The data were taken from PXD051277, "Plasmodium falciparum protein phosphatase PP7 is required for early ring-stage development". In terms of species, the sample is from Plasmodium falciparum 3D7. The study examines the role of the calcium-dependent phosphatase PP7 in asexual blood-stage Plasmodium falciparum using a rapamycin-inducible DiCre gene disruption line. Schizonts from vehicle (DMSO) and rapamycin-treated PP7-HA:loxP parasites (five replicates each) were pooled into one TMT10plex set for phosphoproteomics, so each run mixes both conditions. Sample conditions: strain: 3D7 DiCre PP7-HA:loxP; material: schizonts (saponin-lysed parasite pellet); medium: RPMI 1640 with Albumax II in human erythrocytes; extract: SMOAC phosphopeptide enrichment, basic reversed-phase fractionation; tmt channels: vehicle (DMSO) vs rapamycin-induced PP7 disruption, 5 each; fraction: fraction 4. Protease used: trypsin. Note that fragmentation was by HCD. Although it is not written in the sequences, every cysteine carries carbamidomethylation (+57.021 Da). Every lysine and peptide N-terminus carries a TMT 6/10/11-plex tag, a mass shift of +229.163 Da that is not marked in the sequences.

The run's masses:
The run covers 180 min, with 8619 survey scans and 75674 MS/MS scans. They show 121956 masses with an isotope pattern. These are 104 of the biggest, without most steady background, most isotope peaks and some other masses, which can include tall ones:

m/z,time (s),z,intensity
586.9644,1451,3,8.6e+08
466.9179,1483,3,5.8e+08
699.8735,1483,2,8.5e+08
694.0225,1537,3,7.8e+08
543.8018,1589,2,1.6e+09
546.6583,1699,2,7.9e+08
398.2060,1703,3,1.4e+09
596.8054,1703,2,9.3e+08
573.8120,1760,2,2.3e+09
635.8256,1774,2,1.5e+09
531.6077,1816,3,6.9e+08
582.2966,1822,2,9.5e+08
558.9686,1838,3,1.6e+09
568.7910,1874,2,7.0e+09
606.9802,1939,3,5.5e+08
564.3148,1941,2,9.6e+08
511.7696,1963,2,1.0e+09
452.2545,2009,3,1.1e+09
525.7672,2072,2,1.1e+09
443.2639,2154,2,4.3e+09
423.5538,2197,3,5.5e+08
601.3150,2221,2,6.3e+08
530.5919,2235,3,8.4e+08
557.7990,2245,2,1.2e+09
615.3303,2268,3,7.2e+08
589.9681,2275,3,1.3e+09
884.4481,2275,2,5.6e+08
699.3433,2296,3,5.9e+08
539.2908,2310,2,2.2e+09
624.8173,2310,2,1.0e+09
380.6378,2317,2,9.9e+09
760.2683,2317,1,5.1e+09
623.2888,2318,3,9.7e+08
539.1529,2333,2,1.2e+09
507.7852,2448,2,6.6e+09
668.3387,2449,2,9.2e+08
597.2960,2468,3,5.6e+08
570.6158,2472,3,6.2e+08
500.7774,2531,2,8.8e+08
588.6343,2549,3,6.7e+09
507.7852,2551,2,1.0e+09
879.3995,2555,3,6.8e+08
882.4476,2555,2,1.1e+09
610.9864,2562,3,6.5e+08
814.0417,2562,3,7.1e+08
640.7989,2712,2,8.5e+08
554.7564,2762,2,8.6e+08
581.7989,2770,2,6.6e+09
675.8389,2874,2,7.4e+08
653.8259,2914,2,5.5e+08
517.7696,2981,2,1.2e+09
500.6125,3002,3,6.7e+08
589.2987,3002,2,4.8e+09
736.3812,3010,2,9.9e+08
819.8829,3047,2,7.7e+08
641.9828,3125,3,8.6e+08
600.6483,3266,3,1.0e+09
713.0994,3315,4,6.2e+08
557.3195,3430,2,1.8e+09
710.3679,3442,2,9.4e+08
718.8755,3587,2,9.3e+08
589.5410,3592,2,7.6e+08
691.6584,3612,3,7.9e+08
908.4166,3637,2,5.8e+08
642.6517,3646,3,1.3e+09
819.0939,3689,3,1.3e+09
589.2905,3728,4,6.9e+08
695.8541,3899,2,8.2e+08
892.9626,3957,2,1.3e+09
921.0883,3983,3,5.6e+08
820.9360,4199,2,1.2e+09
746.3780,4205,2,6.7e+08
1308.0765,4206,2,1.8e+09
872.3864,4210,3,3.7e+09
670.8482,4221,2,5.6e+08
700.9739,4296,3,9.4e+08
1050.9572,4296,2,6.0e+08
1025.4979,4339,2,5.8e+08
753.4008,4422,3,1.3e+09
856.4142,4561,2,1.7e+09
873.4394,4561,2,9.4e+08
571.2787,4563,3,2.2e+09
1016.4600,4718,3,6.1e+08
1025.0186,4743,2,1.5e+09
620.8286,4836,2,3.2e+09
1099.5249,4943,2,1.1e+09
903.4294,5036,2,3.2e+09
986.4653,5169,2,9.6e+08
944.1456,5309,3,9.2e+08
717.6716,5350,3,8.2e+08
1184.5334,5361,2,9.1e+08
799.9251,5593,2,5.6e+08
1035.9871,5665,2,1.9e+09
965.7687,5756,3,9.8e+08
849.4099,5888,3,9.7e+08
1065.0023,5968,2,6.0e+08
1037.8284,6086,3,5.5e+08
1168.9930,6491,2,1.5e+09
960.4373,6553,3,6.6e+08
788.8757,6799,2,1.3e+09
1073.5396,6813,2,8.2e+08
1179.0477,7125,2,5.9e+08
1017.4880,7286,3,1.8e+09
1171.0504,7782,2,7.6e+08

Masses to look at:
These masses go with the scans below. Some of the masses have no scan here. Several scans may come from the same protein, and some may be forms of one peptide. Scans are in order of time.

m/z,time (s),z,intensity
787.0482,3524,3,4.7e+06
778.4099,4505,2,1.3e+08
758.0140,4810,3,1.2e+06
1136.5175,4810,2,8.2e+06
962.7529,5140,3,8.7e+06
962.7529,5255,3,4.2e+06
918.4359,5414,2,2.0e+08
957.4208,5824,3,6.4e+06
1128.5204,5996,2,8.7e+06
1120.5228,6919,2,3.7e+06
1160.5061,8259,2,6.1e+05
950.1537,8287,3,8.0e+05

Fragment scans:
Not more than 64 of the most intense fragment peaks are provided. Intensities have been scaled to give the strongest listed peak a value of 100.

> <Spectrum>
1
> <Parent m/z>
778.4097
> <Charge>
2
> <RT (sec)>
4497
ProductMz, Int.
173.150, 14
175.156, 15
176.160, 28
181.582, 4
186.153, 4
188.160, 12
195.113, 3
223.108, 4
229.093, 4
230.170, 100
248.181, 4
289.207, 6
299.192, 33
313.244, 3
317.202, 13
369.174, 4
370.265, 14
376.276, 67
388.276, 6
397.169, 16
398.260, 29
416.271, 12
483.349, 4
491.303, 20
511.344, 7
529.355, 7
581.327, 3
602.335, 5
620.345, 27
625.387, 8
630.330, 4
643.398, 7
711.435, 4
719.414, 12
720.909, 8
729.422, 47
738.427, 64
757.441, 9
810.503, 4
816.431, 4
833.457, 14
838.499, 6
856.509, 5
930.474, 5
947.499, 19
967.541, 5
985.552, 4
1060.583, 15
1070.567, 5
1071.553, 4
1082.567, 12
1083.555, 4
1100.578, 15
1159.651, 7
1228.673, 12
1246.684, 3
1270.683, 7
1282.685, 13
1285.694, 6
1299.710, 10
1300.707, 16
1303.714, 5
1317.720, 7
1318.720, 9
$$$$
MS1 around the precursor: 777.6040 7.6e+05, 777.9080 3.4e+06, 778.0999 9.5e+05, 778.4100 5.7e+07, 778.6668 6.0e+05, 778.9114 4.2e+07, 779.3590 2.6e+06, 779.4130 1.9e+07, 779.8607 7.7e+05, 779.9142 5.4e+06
Identified fragments: 376.276 = y1 +K | 491.303 = y2 +D | 620.345 = y3 +E | 719.414 = y4 +V | 833.457 = y5 +N | 947.499 = y6 +N | 1060.583 = y7 +L | 1159.651 = y8 +V | 397.169 = b1 +S[Phospho] | 602.335 = y3-H2O | 816.431 = y5-NH3 | 930.474 = y6-NH3 | 398.260 = b2-H3PO4 | 511.344 = b3-H3PO4 | 625.387 = b4-H3PO4 | 838.499 = b6-H3PO4 | 967.541 = b7-H3PO4 | 1082.567 = b8-H3PO4 | 369.174 = a1 | 581.327 = a3 | 729.422 = p-H3PO4++ | 230.170 = intact tag
Ranked matches:
#1 S[Phospho]VLNNVEDK (prob. 0.99)

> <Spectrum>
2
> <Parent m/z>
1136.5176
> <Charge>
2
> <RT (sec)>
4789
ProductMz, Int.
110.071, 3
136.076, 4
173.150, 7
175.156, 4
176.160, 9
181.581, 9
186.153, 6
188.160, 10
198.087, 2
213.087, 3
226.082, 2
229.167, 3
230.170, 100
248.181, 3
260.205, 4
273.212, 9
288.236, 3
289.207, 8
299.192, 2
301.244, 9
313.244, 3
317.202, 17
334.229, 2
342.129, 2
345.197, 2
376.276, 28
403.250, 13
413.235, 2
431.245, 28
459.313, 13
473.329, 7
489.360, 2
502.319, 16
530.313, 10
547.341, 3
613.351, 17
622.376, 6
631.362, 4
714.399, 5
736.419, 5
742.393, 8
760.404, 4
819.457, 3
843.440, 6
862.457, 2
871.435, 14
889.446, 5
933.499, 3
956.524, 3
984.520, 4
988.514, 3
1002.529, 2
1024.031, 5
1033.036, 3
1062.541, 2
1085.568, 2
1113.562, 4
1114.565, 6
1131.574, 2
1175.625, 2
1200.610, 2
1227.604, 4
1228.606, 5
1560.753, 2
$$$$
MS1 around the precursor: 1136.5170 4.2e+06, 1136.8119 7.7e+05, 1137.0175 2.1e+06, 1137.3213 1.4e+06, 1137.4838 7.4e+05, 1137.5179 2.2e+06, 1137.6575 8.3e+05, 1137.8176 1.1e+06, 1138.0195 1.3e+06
Identified fragments: 376.276 = y1 +K | 317.202 = b1 +S | 431.245 = b2 +N | 530.313 = b3 +V | 631.362 = b4 +T | 760.404 = b5 +E | 889.446 = b6 +E | 1002.529 = b7 +L | 1131.574 = b8 +E | 459.313 = y2-CH4SO | 413.235 = b2-H2O | 613.351 = b4-H2O | 742.393 = b5-H2O | 871.435 = b6-H2O | 984.520 = b7-H2O | 1113.562 = b8-H2O | 1227.604 = b9-H2O | 289.207 = a1 | 403.250 = a2 | 502.319 = a3 | 136.076 = imm. Y | 230.170 = intact tag | 1228.606 = b9-H2O M+1
Ranked matches:
#1 SNVTEELENM[Oxidation]NY[Phospho]M[Oxidation]K (prob. 0.99)

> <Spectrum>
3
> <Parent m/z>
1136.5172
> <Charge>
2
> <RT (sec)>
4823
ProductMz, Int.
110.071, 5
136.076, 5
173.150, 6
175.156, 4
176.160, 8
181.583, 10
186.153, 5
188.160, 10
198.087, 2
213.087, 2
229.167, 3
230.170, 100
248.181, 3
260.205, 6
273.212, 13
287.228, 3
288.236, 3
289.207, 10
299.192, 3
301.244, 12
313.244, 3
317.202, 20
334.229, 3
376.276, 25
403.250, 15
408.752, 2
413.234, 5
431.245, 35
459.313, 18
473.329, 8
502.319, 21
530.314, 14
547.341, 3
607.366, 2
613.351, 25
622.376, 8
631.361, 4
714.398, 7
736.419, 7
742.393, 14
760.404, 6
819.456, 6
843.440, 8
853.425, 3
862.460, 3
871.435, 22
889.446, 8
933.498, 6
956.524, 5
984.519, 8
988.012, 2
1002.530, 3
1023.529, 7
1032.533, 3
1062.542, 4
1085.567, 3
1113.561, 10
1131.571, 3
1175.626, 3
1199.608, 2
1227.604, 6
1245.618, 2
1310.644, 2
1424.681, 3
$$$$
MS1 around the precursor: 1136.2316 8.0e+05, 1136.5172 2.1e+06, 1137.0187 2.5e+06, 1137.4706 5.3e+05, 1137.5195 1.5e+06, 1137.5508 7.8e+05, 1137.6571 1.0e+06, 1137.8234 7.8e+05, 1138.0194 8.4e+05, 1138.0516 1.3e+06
The same precursor as scan 2. The peaks in common include that scan's b2, b3, b4, b5, b6, b7, b8 and y1.
Identified fragments: 376.276 = y1 +K | 317.202 = b1 +S | 431.245 = b2 +N | 530.314 = b3 +V | 631.361 = b4 +T | 760.404 = b5 +E | 889.446 = b6 +E | 1002.530 = b7 +L | 1131.571 = b8 +E | 1245.618 = b9 +N | 459.313 = y2-CH4SO | 413.234 = b2-H2O | 613.351 = b4-H2O | 742.393 = b5-H2O | 871.435 = b6-H2O | 984.519 = b7-H2O | 1113.561 = b8-H2O | 1227.604 = b9-H2O | 289.207 = a1 | 403.250 = a2 | 502.319 = a3 | 136.076 = imm. Y | 230.170 = intact tag
Ranked matches:
#1 SNVTEELENM[Oxidation]NY[Phospho]M[Oxidation]K (prob. 0.99)

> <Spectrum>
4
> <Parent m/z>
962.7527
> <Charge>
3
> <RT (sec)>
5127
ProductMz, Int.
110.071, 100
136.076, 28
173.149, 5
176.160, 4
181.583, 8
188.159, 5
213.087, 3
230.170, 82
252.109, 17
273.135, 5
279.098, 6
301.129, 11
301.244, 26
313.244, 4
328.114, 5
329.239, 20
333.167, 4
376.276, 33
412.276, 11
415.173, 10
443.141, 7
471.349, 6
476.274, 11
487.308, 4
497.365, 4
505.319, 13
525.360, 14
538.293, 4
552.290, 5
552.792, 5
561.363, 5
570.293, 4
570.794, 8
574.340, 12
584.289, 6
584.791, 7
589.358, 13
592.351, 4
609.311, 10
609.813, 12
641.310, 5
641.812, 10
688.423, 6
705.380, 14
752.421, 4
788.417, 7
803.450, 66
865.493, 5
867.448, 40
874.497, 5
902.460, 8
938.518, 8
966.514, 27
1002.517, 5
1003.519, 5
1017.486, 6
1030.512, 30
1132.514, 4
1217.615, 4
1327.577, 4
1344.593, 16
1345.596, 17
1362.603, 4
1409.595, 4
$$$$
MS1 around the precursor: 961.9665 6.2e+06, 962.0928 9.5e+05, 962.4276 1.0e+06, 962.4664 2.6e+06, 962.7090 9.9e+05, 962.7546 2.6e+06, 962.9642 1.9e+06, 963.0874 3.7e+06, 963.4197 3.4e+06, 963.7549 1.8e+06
Identified fragments: 376.276 = y1 +K | 505.319 = y2 +E | 329.239 = b1 +V | 476.274 = b2 +M[Oxidation] | 589.358 = b3 +I | 752.421 = b4 +Y | 867.448 = b5 +D | 1030.512 = b6 +Y | 584.289 = b7++ +H | 641.310 = b8++ +N | 487.308 = y2-H2O | 574.340 = y3-H3PO4 | 705.380 = y4-H3PO4 | 412.276 = b2-CH4SO | 525.360 = b3-CH4SO | 688.423 = b4-CH4SO | 803.450 = b5-CH4SO | 966.514 = b6-CH4SO | 1217.615 = b8-CH4SO | 301.244 = a1 | 561.363 = a3 | 1002.517 = a6 | 213.087 = int(PD) | 252.109 = int(HN) | 273.135 = int(YH-CO) | 279.098 = int(YD) | 301.129 = int(YH) | 328.114 = int(PDD) | 415.173 = int(YHN) | 443.141 = int(PDDD) | 110.071 = imm. H | 136.076 = imm. Y | 230.170 = intact tag | 584.791 = b7++ M+1 | 1003.519 = a6 M+1
Ranked matches:
#1 VM[Oxidation]IYDYHNVPDDDNM[Oxidation]MS[Phospho]EK (prob. 0.95)

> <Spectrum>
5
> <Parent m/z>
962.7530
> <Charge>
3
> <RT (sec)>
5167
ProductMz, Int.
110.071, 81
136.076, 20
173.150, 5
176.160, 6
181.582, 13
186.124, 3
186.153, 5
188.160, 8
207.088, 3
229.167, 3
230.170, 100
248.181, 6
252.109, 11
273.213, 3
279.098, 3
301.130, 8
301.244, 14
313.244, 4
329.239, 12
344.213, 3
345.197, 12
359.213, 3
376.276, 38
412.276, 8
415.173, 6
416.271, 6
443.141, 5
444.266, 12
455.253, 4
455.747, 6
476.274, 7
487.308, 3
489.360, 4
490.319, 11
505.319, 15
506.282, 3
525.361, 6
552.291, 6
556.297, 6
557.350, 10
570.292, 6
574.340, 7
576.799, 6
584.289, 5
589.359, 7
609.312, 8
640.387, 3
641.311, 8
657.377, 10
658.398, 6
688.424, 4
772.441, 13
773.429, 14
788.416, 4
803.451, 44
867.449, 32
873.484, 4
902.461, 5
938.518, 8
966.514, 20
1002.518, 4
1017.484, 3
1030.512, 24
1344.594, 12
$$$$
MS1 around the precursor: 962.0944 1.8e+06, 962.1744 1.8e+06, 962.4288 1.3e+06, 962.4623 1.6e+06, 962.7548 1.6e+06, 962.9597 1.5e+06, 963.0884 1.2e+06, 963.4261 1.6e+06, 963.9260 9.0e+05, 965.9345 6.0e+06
Same precursor as scan 4. Shared peaks include scan 4's b2, b3, b5, b6, b7++, b8++, y1 and y2.
Identified fragments: 376.276 = y1 +K | 505.319 = y2 +E | 329.239 = b1 +V | 476.274 = b2 +M[Oxidation] | 589.359 = b3 +I | 867.449 = b5 +YD | 1030.512 = b6 +Y | 584.289 = b7++ +H | 641.311 = b8++ +N | 487.308 = y2-H2O | 574.340 = y3-H3PO4 | 412.276 = b2-CH4SO | 525.361 = b3-CH4SO | 688.424 = b4-CH4SO | 803.451 = b5-CH4SO | 966.514 = b6-CH4SO | 301.244 = a1 | 1002.518 = a6 | 415.173 = int(YHN) | 443.141 = int(PDDD) | 110.071 = imm. H | 136.076 = imm. Y | 230.170 = intact tag
Ranked matches:
#1 VM[Oxidation]IYDYHNVPDDDNM[Oxidation]MS[Phospho]EK (prob. 0.65)
#2 VM[Oxidation]IYDYHNVPDDDNMM[Oxidation]S[Phospho]EK (prob. 0.35)
These differ only in where the modification sits.

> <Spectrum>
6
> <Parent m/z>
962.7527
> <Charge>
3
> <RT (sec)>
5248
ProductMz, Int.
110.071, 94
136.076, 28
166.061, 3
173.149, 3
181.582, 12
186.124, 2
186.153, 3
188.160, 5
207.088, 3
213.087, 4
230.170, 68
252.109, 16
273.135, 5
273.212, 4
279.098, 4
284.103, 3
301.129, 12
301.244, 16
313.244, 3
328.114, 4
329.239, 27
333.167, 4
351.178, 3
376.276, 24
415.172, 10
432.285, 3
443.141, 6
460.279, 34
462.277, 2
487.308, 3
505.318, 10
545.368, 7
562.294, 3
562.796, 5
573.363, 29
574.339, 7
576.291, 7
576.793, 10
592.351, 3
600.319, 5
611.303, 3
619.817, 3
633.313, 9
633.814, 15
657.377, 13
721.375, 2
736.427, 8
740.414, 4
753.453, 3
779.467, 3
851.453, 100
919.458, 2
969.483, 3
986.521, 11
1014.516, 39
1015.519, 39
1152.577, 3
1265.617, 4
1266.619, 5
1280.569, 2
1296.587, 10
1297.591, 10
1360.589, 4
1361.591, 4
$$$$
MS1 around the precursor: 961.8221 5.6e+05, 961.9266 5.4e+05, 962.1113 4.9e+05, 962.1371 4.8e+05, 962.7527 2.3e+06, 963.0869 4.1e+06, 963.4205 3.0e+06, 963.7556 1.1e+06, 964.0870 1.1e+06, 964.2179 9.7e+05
The same precursor as scan 4, but 2 min later. A modification may sit on another residue here, which would move the fragments between the two sites. The peaks in common include that scan's b1, y1 and y2.
Identified fragments: 376.276 = y1 +K | 505.318 = y2 +E | 329.239 = b1 +V | 460.279 = b2 +M | 573.363 = b3 +I | 736.427 = b4 +Y | 851.453 = b5 +D | 1014.516 = b6 +Y | 576.291 = b7++ +H | 1265.617 = b8 +N | 633.313 = b8++ | 487.308 = y2-H2O | 574.339 = y3-H3PO4 | 721.375 = y4-H3PO4 | 301.244 = a1 | 432.285 = a2 | 545.368 = a3 | 986.521 = a6 | 213.087 = int(PD) | 252.109 = int(HN) | 273.135 = int(YH-CO) | 279.098 = int(YD) | 301.129 = int(YH) | 328.114 = int(PDD) | 351.178 = int(HNV) | 415.172 = int(YHN) | 443.141 = int(PDDD) | 110.071 = imm. H | 136.076 = imm. Y | 230.170 = intact tag | 1015.519 = b6 M+1 | 1266.619 = b8 M+1
Ranked matches:
#1 VMIYDYHNVPDDDNM[Oxidation]M[Oxidation]S[Phospho]EK (prob. 0.99)

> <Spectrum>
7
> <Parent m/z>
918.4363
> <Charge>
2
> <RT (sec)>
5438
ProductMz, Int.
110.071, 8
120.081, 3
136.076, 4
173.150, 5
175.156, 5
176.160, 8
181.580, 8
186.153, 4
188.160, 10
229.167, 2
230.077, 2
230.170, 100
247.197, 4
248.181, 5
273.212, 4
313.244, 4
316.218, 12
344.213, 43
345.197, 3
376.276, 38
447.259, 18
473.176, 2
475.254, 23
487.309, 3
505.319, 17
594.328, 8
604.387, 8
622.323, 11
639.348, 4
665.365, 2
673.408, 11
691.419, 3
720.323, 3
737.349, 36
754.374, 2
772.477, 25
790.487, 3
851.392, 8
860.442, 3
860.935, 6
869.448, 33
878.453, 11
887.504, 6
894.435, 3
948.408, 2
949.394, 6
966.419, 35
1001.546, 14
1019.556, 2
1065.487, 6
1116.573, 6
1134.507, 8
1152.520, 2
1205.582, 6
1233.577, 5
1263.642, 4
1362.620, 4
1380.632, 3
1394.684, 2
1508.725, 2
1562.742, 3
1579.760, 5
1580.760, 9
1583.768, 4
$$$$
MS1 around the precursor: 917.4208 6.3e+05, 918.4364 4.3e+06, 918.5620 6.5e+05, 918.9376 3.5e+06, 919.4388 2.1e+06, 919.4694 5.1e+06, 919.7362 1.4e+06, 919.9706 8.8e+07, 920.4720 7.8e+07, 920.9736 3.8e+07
Identified fragments: 376.276 = y1 +K | 505.319 = y2 +E | 604.387 = y3 +V | 344.213 = b1 +N | 475.254 = b2 +M | 622.323 = b3 +F | 737.349 = b4 +D | 851.392 = b5 +N | 966.419 = b6 +D | 1065.487 = b7 +V | 487.309 = y2-H2O | 673.408 = y4-H3PO4 | 772.477 = y5-H3PO4 | 887.504 = y6-H3PO4 | 1001.546 = y7-H3PO4 | 1116.573 = y8-H3PO4 | 1263.642 = y9-H3PO4 | 1394.684 = y10-H3PO4 | 720.323 = b4-NH3 | 948.408 = b6-H2O | 949.394 = b6-NH3 | 1134.507 = b8-H3PO4 | 1233.577 = b9-H3PO4 | 1362.620 = b10-H3PO4 | 316.218 = a1 | 447.259 = a2 | 594.328 = a3 | 869.448 = p-H3PO4++ | 230.077 = int(DN) | 120.081 = imm. F | 230.170 = intact tag
Ranked matches:
#1 NMFDNDVS[Phospho]VEK (prob. 0.99)

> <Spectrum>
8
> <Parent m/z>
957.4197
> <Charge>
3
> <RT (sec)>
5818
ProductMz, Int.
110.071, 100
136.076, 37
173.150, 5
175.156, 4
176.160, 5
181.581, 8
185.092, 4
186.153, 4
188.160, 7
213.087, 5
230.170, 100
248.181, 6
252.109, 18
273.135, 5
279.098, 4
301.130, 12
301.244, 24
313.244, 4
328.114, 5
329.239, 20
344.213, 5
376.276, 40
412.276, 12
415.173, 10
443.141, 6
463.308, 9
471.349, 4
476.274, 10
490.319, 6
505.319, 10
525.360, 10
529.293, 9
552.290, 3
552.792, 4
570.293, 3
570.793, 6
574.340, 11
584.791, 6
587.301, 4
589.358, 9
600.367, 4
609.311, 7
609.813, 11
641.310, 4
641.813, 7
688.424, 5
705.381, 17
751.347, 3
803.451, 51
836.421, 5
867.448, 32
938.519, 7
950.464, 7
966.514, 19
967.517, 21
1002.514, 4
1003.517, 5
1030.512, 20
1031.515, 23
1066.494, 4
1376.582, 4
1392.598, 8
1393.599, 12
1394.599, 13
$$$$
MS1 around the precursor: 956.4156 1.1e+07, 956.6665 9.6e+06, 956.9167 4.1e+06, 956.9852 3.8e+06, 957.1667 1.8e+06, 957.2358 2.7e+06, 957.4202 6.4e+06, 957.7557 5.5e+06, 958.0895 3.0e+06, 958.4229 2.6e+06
Relative to scan 4, this peptide measures about 16.00 Da lighter. Shared peaks include that scan's b1, b2, b3, b5, b6, b8++, y1 and y2.
Identified fragments: 376.276 = y1 +K | 505.319 = y2 +E | 329.239 = b1 +V | 476.274 = b2 +M[Oxidation] | 589.358 = b3 +I | 867.448 = b5 +YD | 1030.512 = b6 +Y | 641.310 = b8++ +HN | 574.340 = y3-H3PO4 | 705.381 = y4-H3PO4 | 836.421 = y5-H3PO4 | 950.464 = y6-H3PO4 | 1392.598 = y10-H3PO4 | 412.276 = b2-CH4SO | 525.360 = b3-CH4SO | 688.424 = b4-CH4SO | 803.451 = b5-CH4SO | 966.514 = b6-CH4SO | 301.244 = a1 | 1002.514 = a6 | 185.092 = int(PD-CO) | 213.087 = int(PD) | 252.109 = int(HN) | 273.135 = int(YH-CO) | 279.098 = int(YD) | 301.130 = int(YH) | 328.114 = int(PDD) | 415.173 = int(YHN) | 443.141 = int(PDDD) | 110.071 = imm. H | 136.076 = imm. Y | 230.170 = intact tag | 967.517 = b6-CH4SO M+1 | 1031.515 = b6 M+1 | 1393.599 = y10-H3PO4 M+1 | 1394.599 = y10-H3PO4 M+2
Ranked matches:
#1 VM[Oxidation]IYDYHNVPDDDNMMS[Phospho]EK (prob. 0.99)

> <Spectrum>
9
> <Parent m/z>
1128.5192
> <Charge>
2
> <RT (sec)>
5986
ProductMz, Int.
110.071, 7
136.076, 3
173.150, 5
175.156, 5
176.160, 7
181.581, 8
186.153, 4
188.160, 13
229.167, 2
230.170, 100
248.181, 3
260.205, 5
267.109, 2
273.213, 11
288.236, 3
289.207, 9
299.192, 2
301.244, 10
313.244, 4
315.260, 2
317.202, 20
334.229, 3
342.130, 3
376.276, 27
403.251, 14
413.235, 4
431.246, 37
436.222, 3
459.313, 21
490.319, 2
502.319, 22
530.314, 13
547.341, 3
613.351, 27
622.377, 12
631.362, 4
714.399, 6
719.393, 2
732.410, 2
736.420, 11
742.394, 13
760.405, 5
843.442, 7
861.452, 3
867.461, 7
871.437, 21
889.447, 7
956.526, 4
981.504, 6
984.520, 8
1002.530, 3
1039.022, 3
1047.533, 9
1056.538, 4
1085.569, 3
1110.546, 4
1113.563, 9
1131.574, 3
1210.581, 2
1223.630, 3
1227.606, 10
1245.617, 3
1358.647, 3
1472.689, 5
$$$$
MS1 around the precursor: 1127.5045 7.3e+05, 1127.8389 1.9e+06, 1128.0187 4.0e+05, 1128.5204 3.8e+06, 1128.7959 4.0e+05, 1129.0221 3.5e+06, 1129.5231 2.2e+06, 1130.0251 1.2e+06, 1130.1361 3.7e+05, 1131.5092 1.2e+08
Compared with scan 3, this peptide measures about 16.00 Da lighter. The peaks in common include scan 3's b3, b4, b5, b6, b7, b8, b9 and y1.
Identified fragments: 376.276 = y1 +K | 317.202 = b1 +S | 431.246 = b2 +N | 530.314 = b3 +V | 631.362 = b4 +T | 760.405 = b5 +E | 889.447 = b6 +E | 1002.530 = b7 +L | 1131.574 = b8 +E | 1245.617 = b9 +N | 459.313 = y2-CH4SO | 413.235 = b2-H2O | 613.351 = b4-H2O | 742.394 = b5-H2O | 871.437 = b6-H2O | 984.520 = b7-H2O | 1113.563 = b8-H2O | 1227.606 = b9-H2O | 1358.647 = b10-H2O | 1472.689 = b11-H2O | 289.207 = a1 | 403.251 = a2 | 502.319 = a3 | 732.410 = a5 | 861.452 = a6 | 136.076 = imm. Y | 230.170 = intact tag
Ranked matches:
#1 SNVTEELENMNY[Phospho]M[Oxidation]K (prob. 0.80)
#2 SNVTEELENM[Oxidation]NY[Phospho]MK (prob. 0.15)
These differ only in where the modification sits.

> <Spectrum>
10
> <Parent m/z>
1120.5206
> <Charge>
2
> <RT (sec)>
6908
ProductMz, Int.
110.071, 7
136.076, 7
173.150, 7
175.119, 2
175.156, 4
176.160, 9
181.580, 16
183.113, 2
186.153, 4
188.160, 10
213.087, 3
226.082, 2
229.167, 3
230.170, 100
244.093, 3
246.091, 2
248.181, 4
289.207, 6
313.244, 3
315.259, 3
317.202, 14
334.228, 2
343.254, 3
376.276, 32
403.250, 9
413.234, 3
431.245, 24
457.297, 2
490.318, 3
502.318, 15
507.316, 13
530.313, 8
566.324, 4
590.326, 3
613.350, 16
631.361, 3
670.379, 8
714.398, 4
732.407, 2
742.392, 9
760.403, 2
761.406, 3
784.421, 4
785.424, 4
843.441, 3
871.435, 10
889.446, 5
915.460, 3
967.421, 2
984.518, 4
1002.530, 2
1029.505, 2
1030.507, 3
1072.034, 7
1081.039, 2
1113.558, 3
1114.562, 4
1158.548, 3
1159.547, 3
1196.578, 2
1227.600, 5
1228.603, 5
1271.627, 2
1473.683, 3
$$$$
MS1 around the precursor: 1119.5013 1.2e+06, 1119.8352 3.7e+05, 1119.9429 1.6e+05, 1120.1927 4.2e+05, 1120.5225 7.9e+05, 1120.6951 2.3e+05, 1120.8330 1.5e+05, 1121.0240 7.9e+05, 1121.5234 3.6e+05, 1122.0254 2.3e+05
Relative to scan 3, the neutral mass is about 31.99 Da lighter. Recurring here: that scan's b1, b2, b3 and y1.
Identified fragments: 376.276 = y1 +K | 507.316 = y2 +M | 670.379 = y3 +Y | 784.421 = y4 +N | 915.460 = y5 +M | 1029.505 = y6 +N | 1158.548 = y7 +E | 1271.627 = y8 +L | 317.202 = b1 +S | 431.245 = b2 +N | 530.313 = b3 +V | 413.234 = b2-H2O | 613.350 = b4-H3PO4 | 742.392 = b5-H3PO4 | 871.435 = b6-H3PO4 | 984.518 = b7-H3PO4 | 1113.558 = b8-H3PO4 | 1227.600 = b9-H3PO4 | 289.207 = a1 | 403.250 = a2 | 502.318 = a3 | 226.082 = int(EN-H2O) | 244.093 = int(EN) | 246.091 = int(NM) | 136.076 = imm. Y | 230.170 = intact tag | 1114.562 = b8-H3PO4 M+1 | 1159.547 = y7 M+1 | 1228.603 = b9-H3PO4 M+1
Ranked matches:
#1 SNVT[Phospho]EELENMNYMK (prob. 0.99)

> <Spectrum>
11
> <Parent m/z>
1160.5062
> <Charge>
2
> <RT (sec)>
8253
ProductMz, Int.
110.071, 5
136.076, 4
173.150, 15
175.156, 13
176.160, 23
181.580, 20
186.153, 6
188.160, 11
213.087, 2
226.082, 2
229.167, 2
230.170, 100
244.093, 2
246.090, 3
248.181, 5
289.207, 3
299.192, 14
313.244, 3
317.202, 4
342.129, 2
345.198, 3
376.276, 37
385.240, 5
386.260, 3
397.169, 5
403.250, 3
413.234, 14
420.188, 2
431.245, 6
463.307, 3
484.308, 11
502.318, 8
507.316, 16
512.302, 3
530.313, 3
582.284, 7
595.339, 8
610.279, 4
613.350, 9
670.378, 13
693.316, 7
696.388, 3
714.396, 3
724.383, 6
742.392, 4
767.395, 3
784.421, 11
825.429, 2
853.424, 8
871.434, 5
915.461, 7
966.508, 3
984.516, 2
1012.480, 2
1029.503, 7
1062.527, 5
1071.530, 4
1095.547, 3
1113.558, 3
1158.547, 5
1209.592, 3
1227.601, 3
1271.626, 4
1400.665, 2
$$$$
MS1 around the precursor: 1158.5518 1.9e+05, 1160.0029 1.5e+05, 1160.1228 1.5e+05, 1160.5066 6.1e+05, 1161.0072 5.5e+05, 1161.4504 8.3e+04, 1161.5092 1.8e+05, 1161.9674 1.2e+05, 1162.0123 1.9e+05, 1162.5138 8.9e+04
Against scan 10, the neutral mass is about 79.97 Da heavier. Recurring here: scan 10's y1, y2, y3, y4, y5, y6, y7 and y8. Moved by the same mass: that scan's b1 to 397.169, b3 to 610.279.
Identified fragments: 376.276 = y1 +K | 507.316 = y2 +M | 670.378 = y3 +Y | 784.421 = y4 +N | 915.461 = y5 +M | 1029.503 = y6 +N | 1158.547 = y7 +E | 1271.626 = y8 +L | 1400.665 = y9 +E | 397.169 = b1 +S[Phospho] | 610.279 = b3 +NV | 767.395 = y4-NH3 | 1012.480 = y6-NH3 | 413.234 = b2-H3PO4 | 512.302 = b3-H3PO4 | 693.316 = b4-H3PO4 | 582.284 = a3 | 136.076 = imm. Y | 230.170 = intact tag
Ranked matches:
#1 S[Phospho]NVT[Phospho]EELENMNYMK (prob. 0.99)

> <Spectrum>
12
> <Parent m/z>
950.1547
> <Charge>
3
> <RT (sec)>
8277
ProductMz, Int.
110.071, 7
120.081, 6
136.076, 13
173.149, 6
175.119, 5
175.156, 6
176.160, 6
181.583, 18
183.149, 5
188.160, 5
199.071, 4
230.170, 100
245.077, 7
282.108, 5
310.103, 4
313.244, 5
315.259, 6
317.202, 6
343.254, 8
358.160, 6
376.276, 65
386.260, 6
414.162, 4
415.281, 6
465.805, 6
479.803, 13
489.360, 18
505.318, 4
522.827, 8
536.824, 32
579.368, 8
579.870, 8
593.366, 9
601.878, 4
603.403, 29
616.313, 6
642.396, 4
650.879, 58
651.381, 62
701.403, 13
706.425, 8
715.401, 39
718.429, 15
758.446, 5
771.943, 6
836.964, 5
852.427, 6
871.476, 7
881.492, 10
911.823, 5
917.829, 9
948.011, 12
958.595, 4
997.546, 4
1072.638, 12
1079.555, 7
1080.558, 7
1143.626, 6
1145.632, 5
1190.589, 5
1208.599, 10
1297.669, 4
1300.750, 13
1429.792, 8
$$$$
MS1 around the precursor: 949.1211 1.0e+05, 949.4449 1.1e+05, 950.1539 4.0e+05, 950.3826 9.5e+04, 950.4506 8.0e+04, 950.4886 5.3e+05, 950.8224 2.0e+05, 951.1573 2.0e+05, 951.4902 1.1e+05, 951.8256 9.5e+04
Identified fragments: 376.276 = y1 +K | 489.360 = y2 +I | 603.403 = y3 +N | 718.429 = y4 +D | 881.492 = y5 +Y | 343.254 = b1 +I | 415.281 = b3++ +KE | 958.595 = b4 +E | 479.803 = b4++ | 1072.638 = b5 +N | 536.824 = b5++ | 593.366 = b6++ +I | 1300.750 = b7 +D | 650.879 = b7++ | 1429.792 = b8 +E | 715.401 = b8++ | 771.943 = b9++ +I | 701.403 = y4-NH3 | 1079.555 = y7-H3PO4 | 1208.599 = y8-H3PO4 | 315.259 = a1 | 245.077 = int(DE) | 358.160 = int(IDE) | 136.076 = imm. Y | 230.170 = intact tag | 651.381 = b7++ M+1 | 1080.558 = y7-H3PO4 M+1
Ranked matches:
#1 IKEENIDEIES[Phospho]EYDNIK (prob. 0.99)

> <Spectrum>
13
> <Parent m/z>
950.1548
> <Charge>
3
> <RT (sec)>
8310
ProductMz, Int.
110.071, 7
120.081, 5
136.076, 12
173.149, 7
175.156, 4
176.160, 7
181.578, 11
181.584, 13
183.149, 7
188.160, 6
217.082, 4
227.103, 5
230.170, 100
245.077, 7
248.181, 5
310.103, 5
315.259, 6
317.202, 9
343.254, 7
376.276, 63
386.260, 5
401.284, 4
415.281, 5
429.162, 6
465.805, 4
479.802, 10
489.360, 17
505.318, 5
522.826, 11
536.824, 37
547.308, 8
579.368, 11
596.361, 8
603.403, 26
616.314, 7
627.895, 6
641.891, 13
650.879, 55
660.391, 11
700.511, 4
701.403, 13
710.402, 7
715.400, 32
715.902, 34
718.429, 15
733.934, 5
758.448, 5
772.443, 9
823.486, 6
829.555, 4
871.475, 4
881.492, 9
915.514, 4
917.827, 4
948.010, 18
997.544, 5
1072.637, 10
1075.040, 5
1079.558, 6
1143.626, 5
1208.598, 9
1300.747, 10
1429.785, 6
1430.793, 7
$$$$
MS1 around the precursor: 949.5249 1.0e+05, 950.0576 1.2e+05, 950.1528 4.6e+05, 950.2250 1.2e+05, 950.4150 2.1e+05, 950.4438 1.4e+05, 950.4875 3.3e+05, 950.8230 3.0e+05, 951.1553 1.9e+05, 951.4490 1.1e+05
Same precursor as scan 12. Shared peaks include that scan's b7++, b8, b8++, y1, y2, y3, y4 and y5.
Identified fragments: 376.276 = y1 +K | 489.360 = y2 +I | 603.403 = y3 +N | 718.429 = y4 +D | 881.492 = y5 +Y | 343.254 = b1 +I | 700.511 = b2 +K | 829.555 = b3 +E | 415.281 = b3++ | 479.802 = b4++ +E | 1072.637 = b5 +N | 536.824 = b5++ | 1300.747 = b7 +ID | 650.879 = b7++ | 1429.785 = b8 +E | 715.400 = b8++ | 701.403 = y4-NH3 | 1079.558 = y7-H3PO4 | 1208.598 = y8-H3PO4 | 315.259 = a1 | 217.082 = int(DE-CO) | 245.077 = int(DE) | 136.076 = imm. Y | 230.170 = intact tag | 715.902 = b8++ M+1 | 1430.793 = b8 M+1
Ranked matches:
#1 IKEENIDEIES[Phospho]EYDNIK (prob. 0.99)

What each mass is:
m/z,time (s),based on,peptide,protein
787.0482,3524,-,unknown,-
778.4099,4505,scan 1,S[Phospho]VLNNVEDK,"Myosin E, putative (C6KSY1)"
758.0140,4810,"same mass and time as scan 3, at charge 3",SNVTEELENM[Oxidation]NY[Phospho]M[Oxidation]K,"Myosin E, putative (C6KSY1)"
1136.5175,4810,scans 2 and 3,SNVTEELENM[Oxidation]NY[Phospho]M[Oxidation]K,"Myosin E, putative (C6KSY1)"
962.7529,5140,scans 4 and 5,VM[Oxidation]IYDYHNVPDDDNM[Oxidation]MS[Phospho]EK,"Myosin E, putative (C6KSY1)"
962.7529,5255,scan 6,VMIYDYHNVPDDDNM[Oxidation]M[Oxidation]S[Phospho]EK,"Myosin E, putative (C6KSY1)"
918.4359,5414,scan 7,NMFDNDVS[Phospho]VEK,"Myosin E, putative (C6KSY1)"
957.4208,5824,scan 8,VM[Oxidation]IYDYHNVPDDDNMMS[Phospho]EK,"Myosin E, putative (C6KSY1)"
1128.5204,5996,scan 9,SNVTEELENMNY[Phospho]M[Oxidation]K (site uncertain),"Myosin E, putative (C6KSY1)"
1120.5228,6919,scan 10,SNVT[Phospho]EELENMNYMK,"Myosin E, putative (C6KSY1)"
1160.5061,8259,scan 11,S[Phospho]NVT[Phospho]EELENMNYMK,"Myosin E, putative (C6KSY1)"
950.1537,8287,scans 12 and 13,IKEENIDEIES[Phospho]EYDNIK,"Myosin E, putative (C6KSY1)"

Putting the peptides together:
- Scans 1, 2, 3, 4, 5, 6, 7, 8, 9, 10, 11, 12 and 13: 5 peptides of Myosin E, putative (PF3D7_0613900, C6KSY1). These scans cover residues 1522-1535, 1580-1599, 1638-1656 and 1683-1699 of its 2153 residues.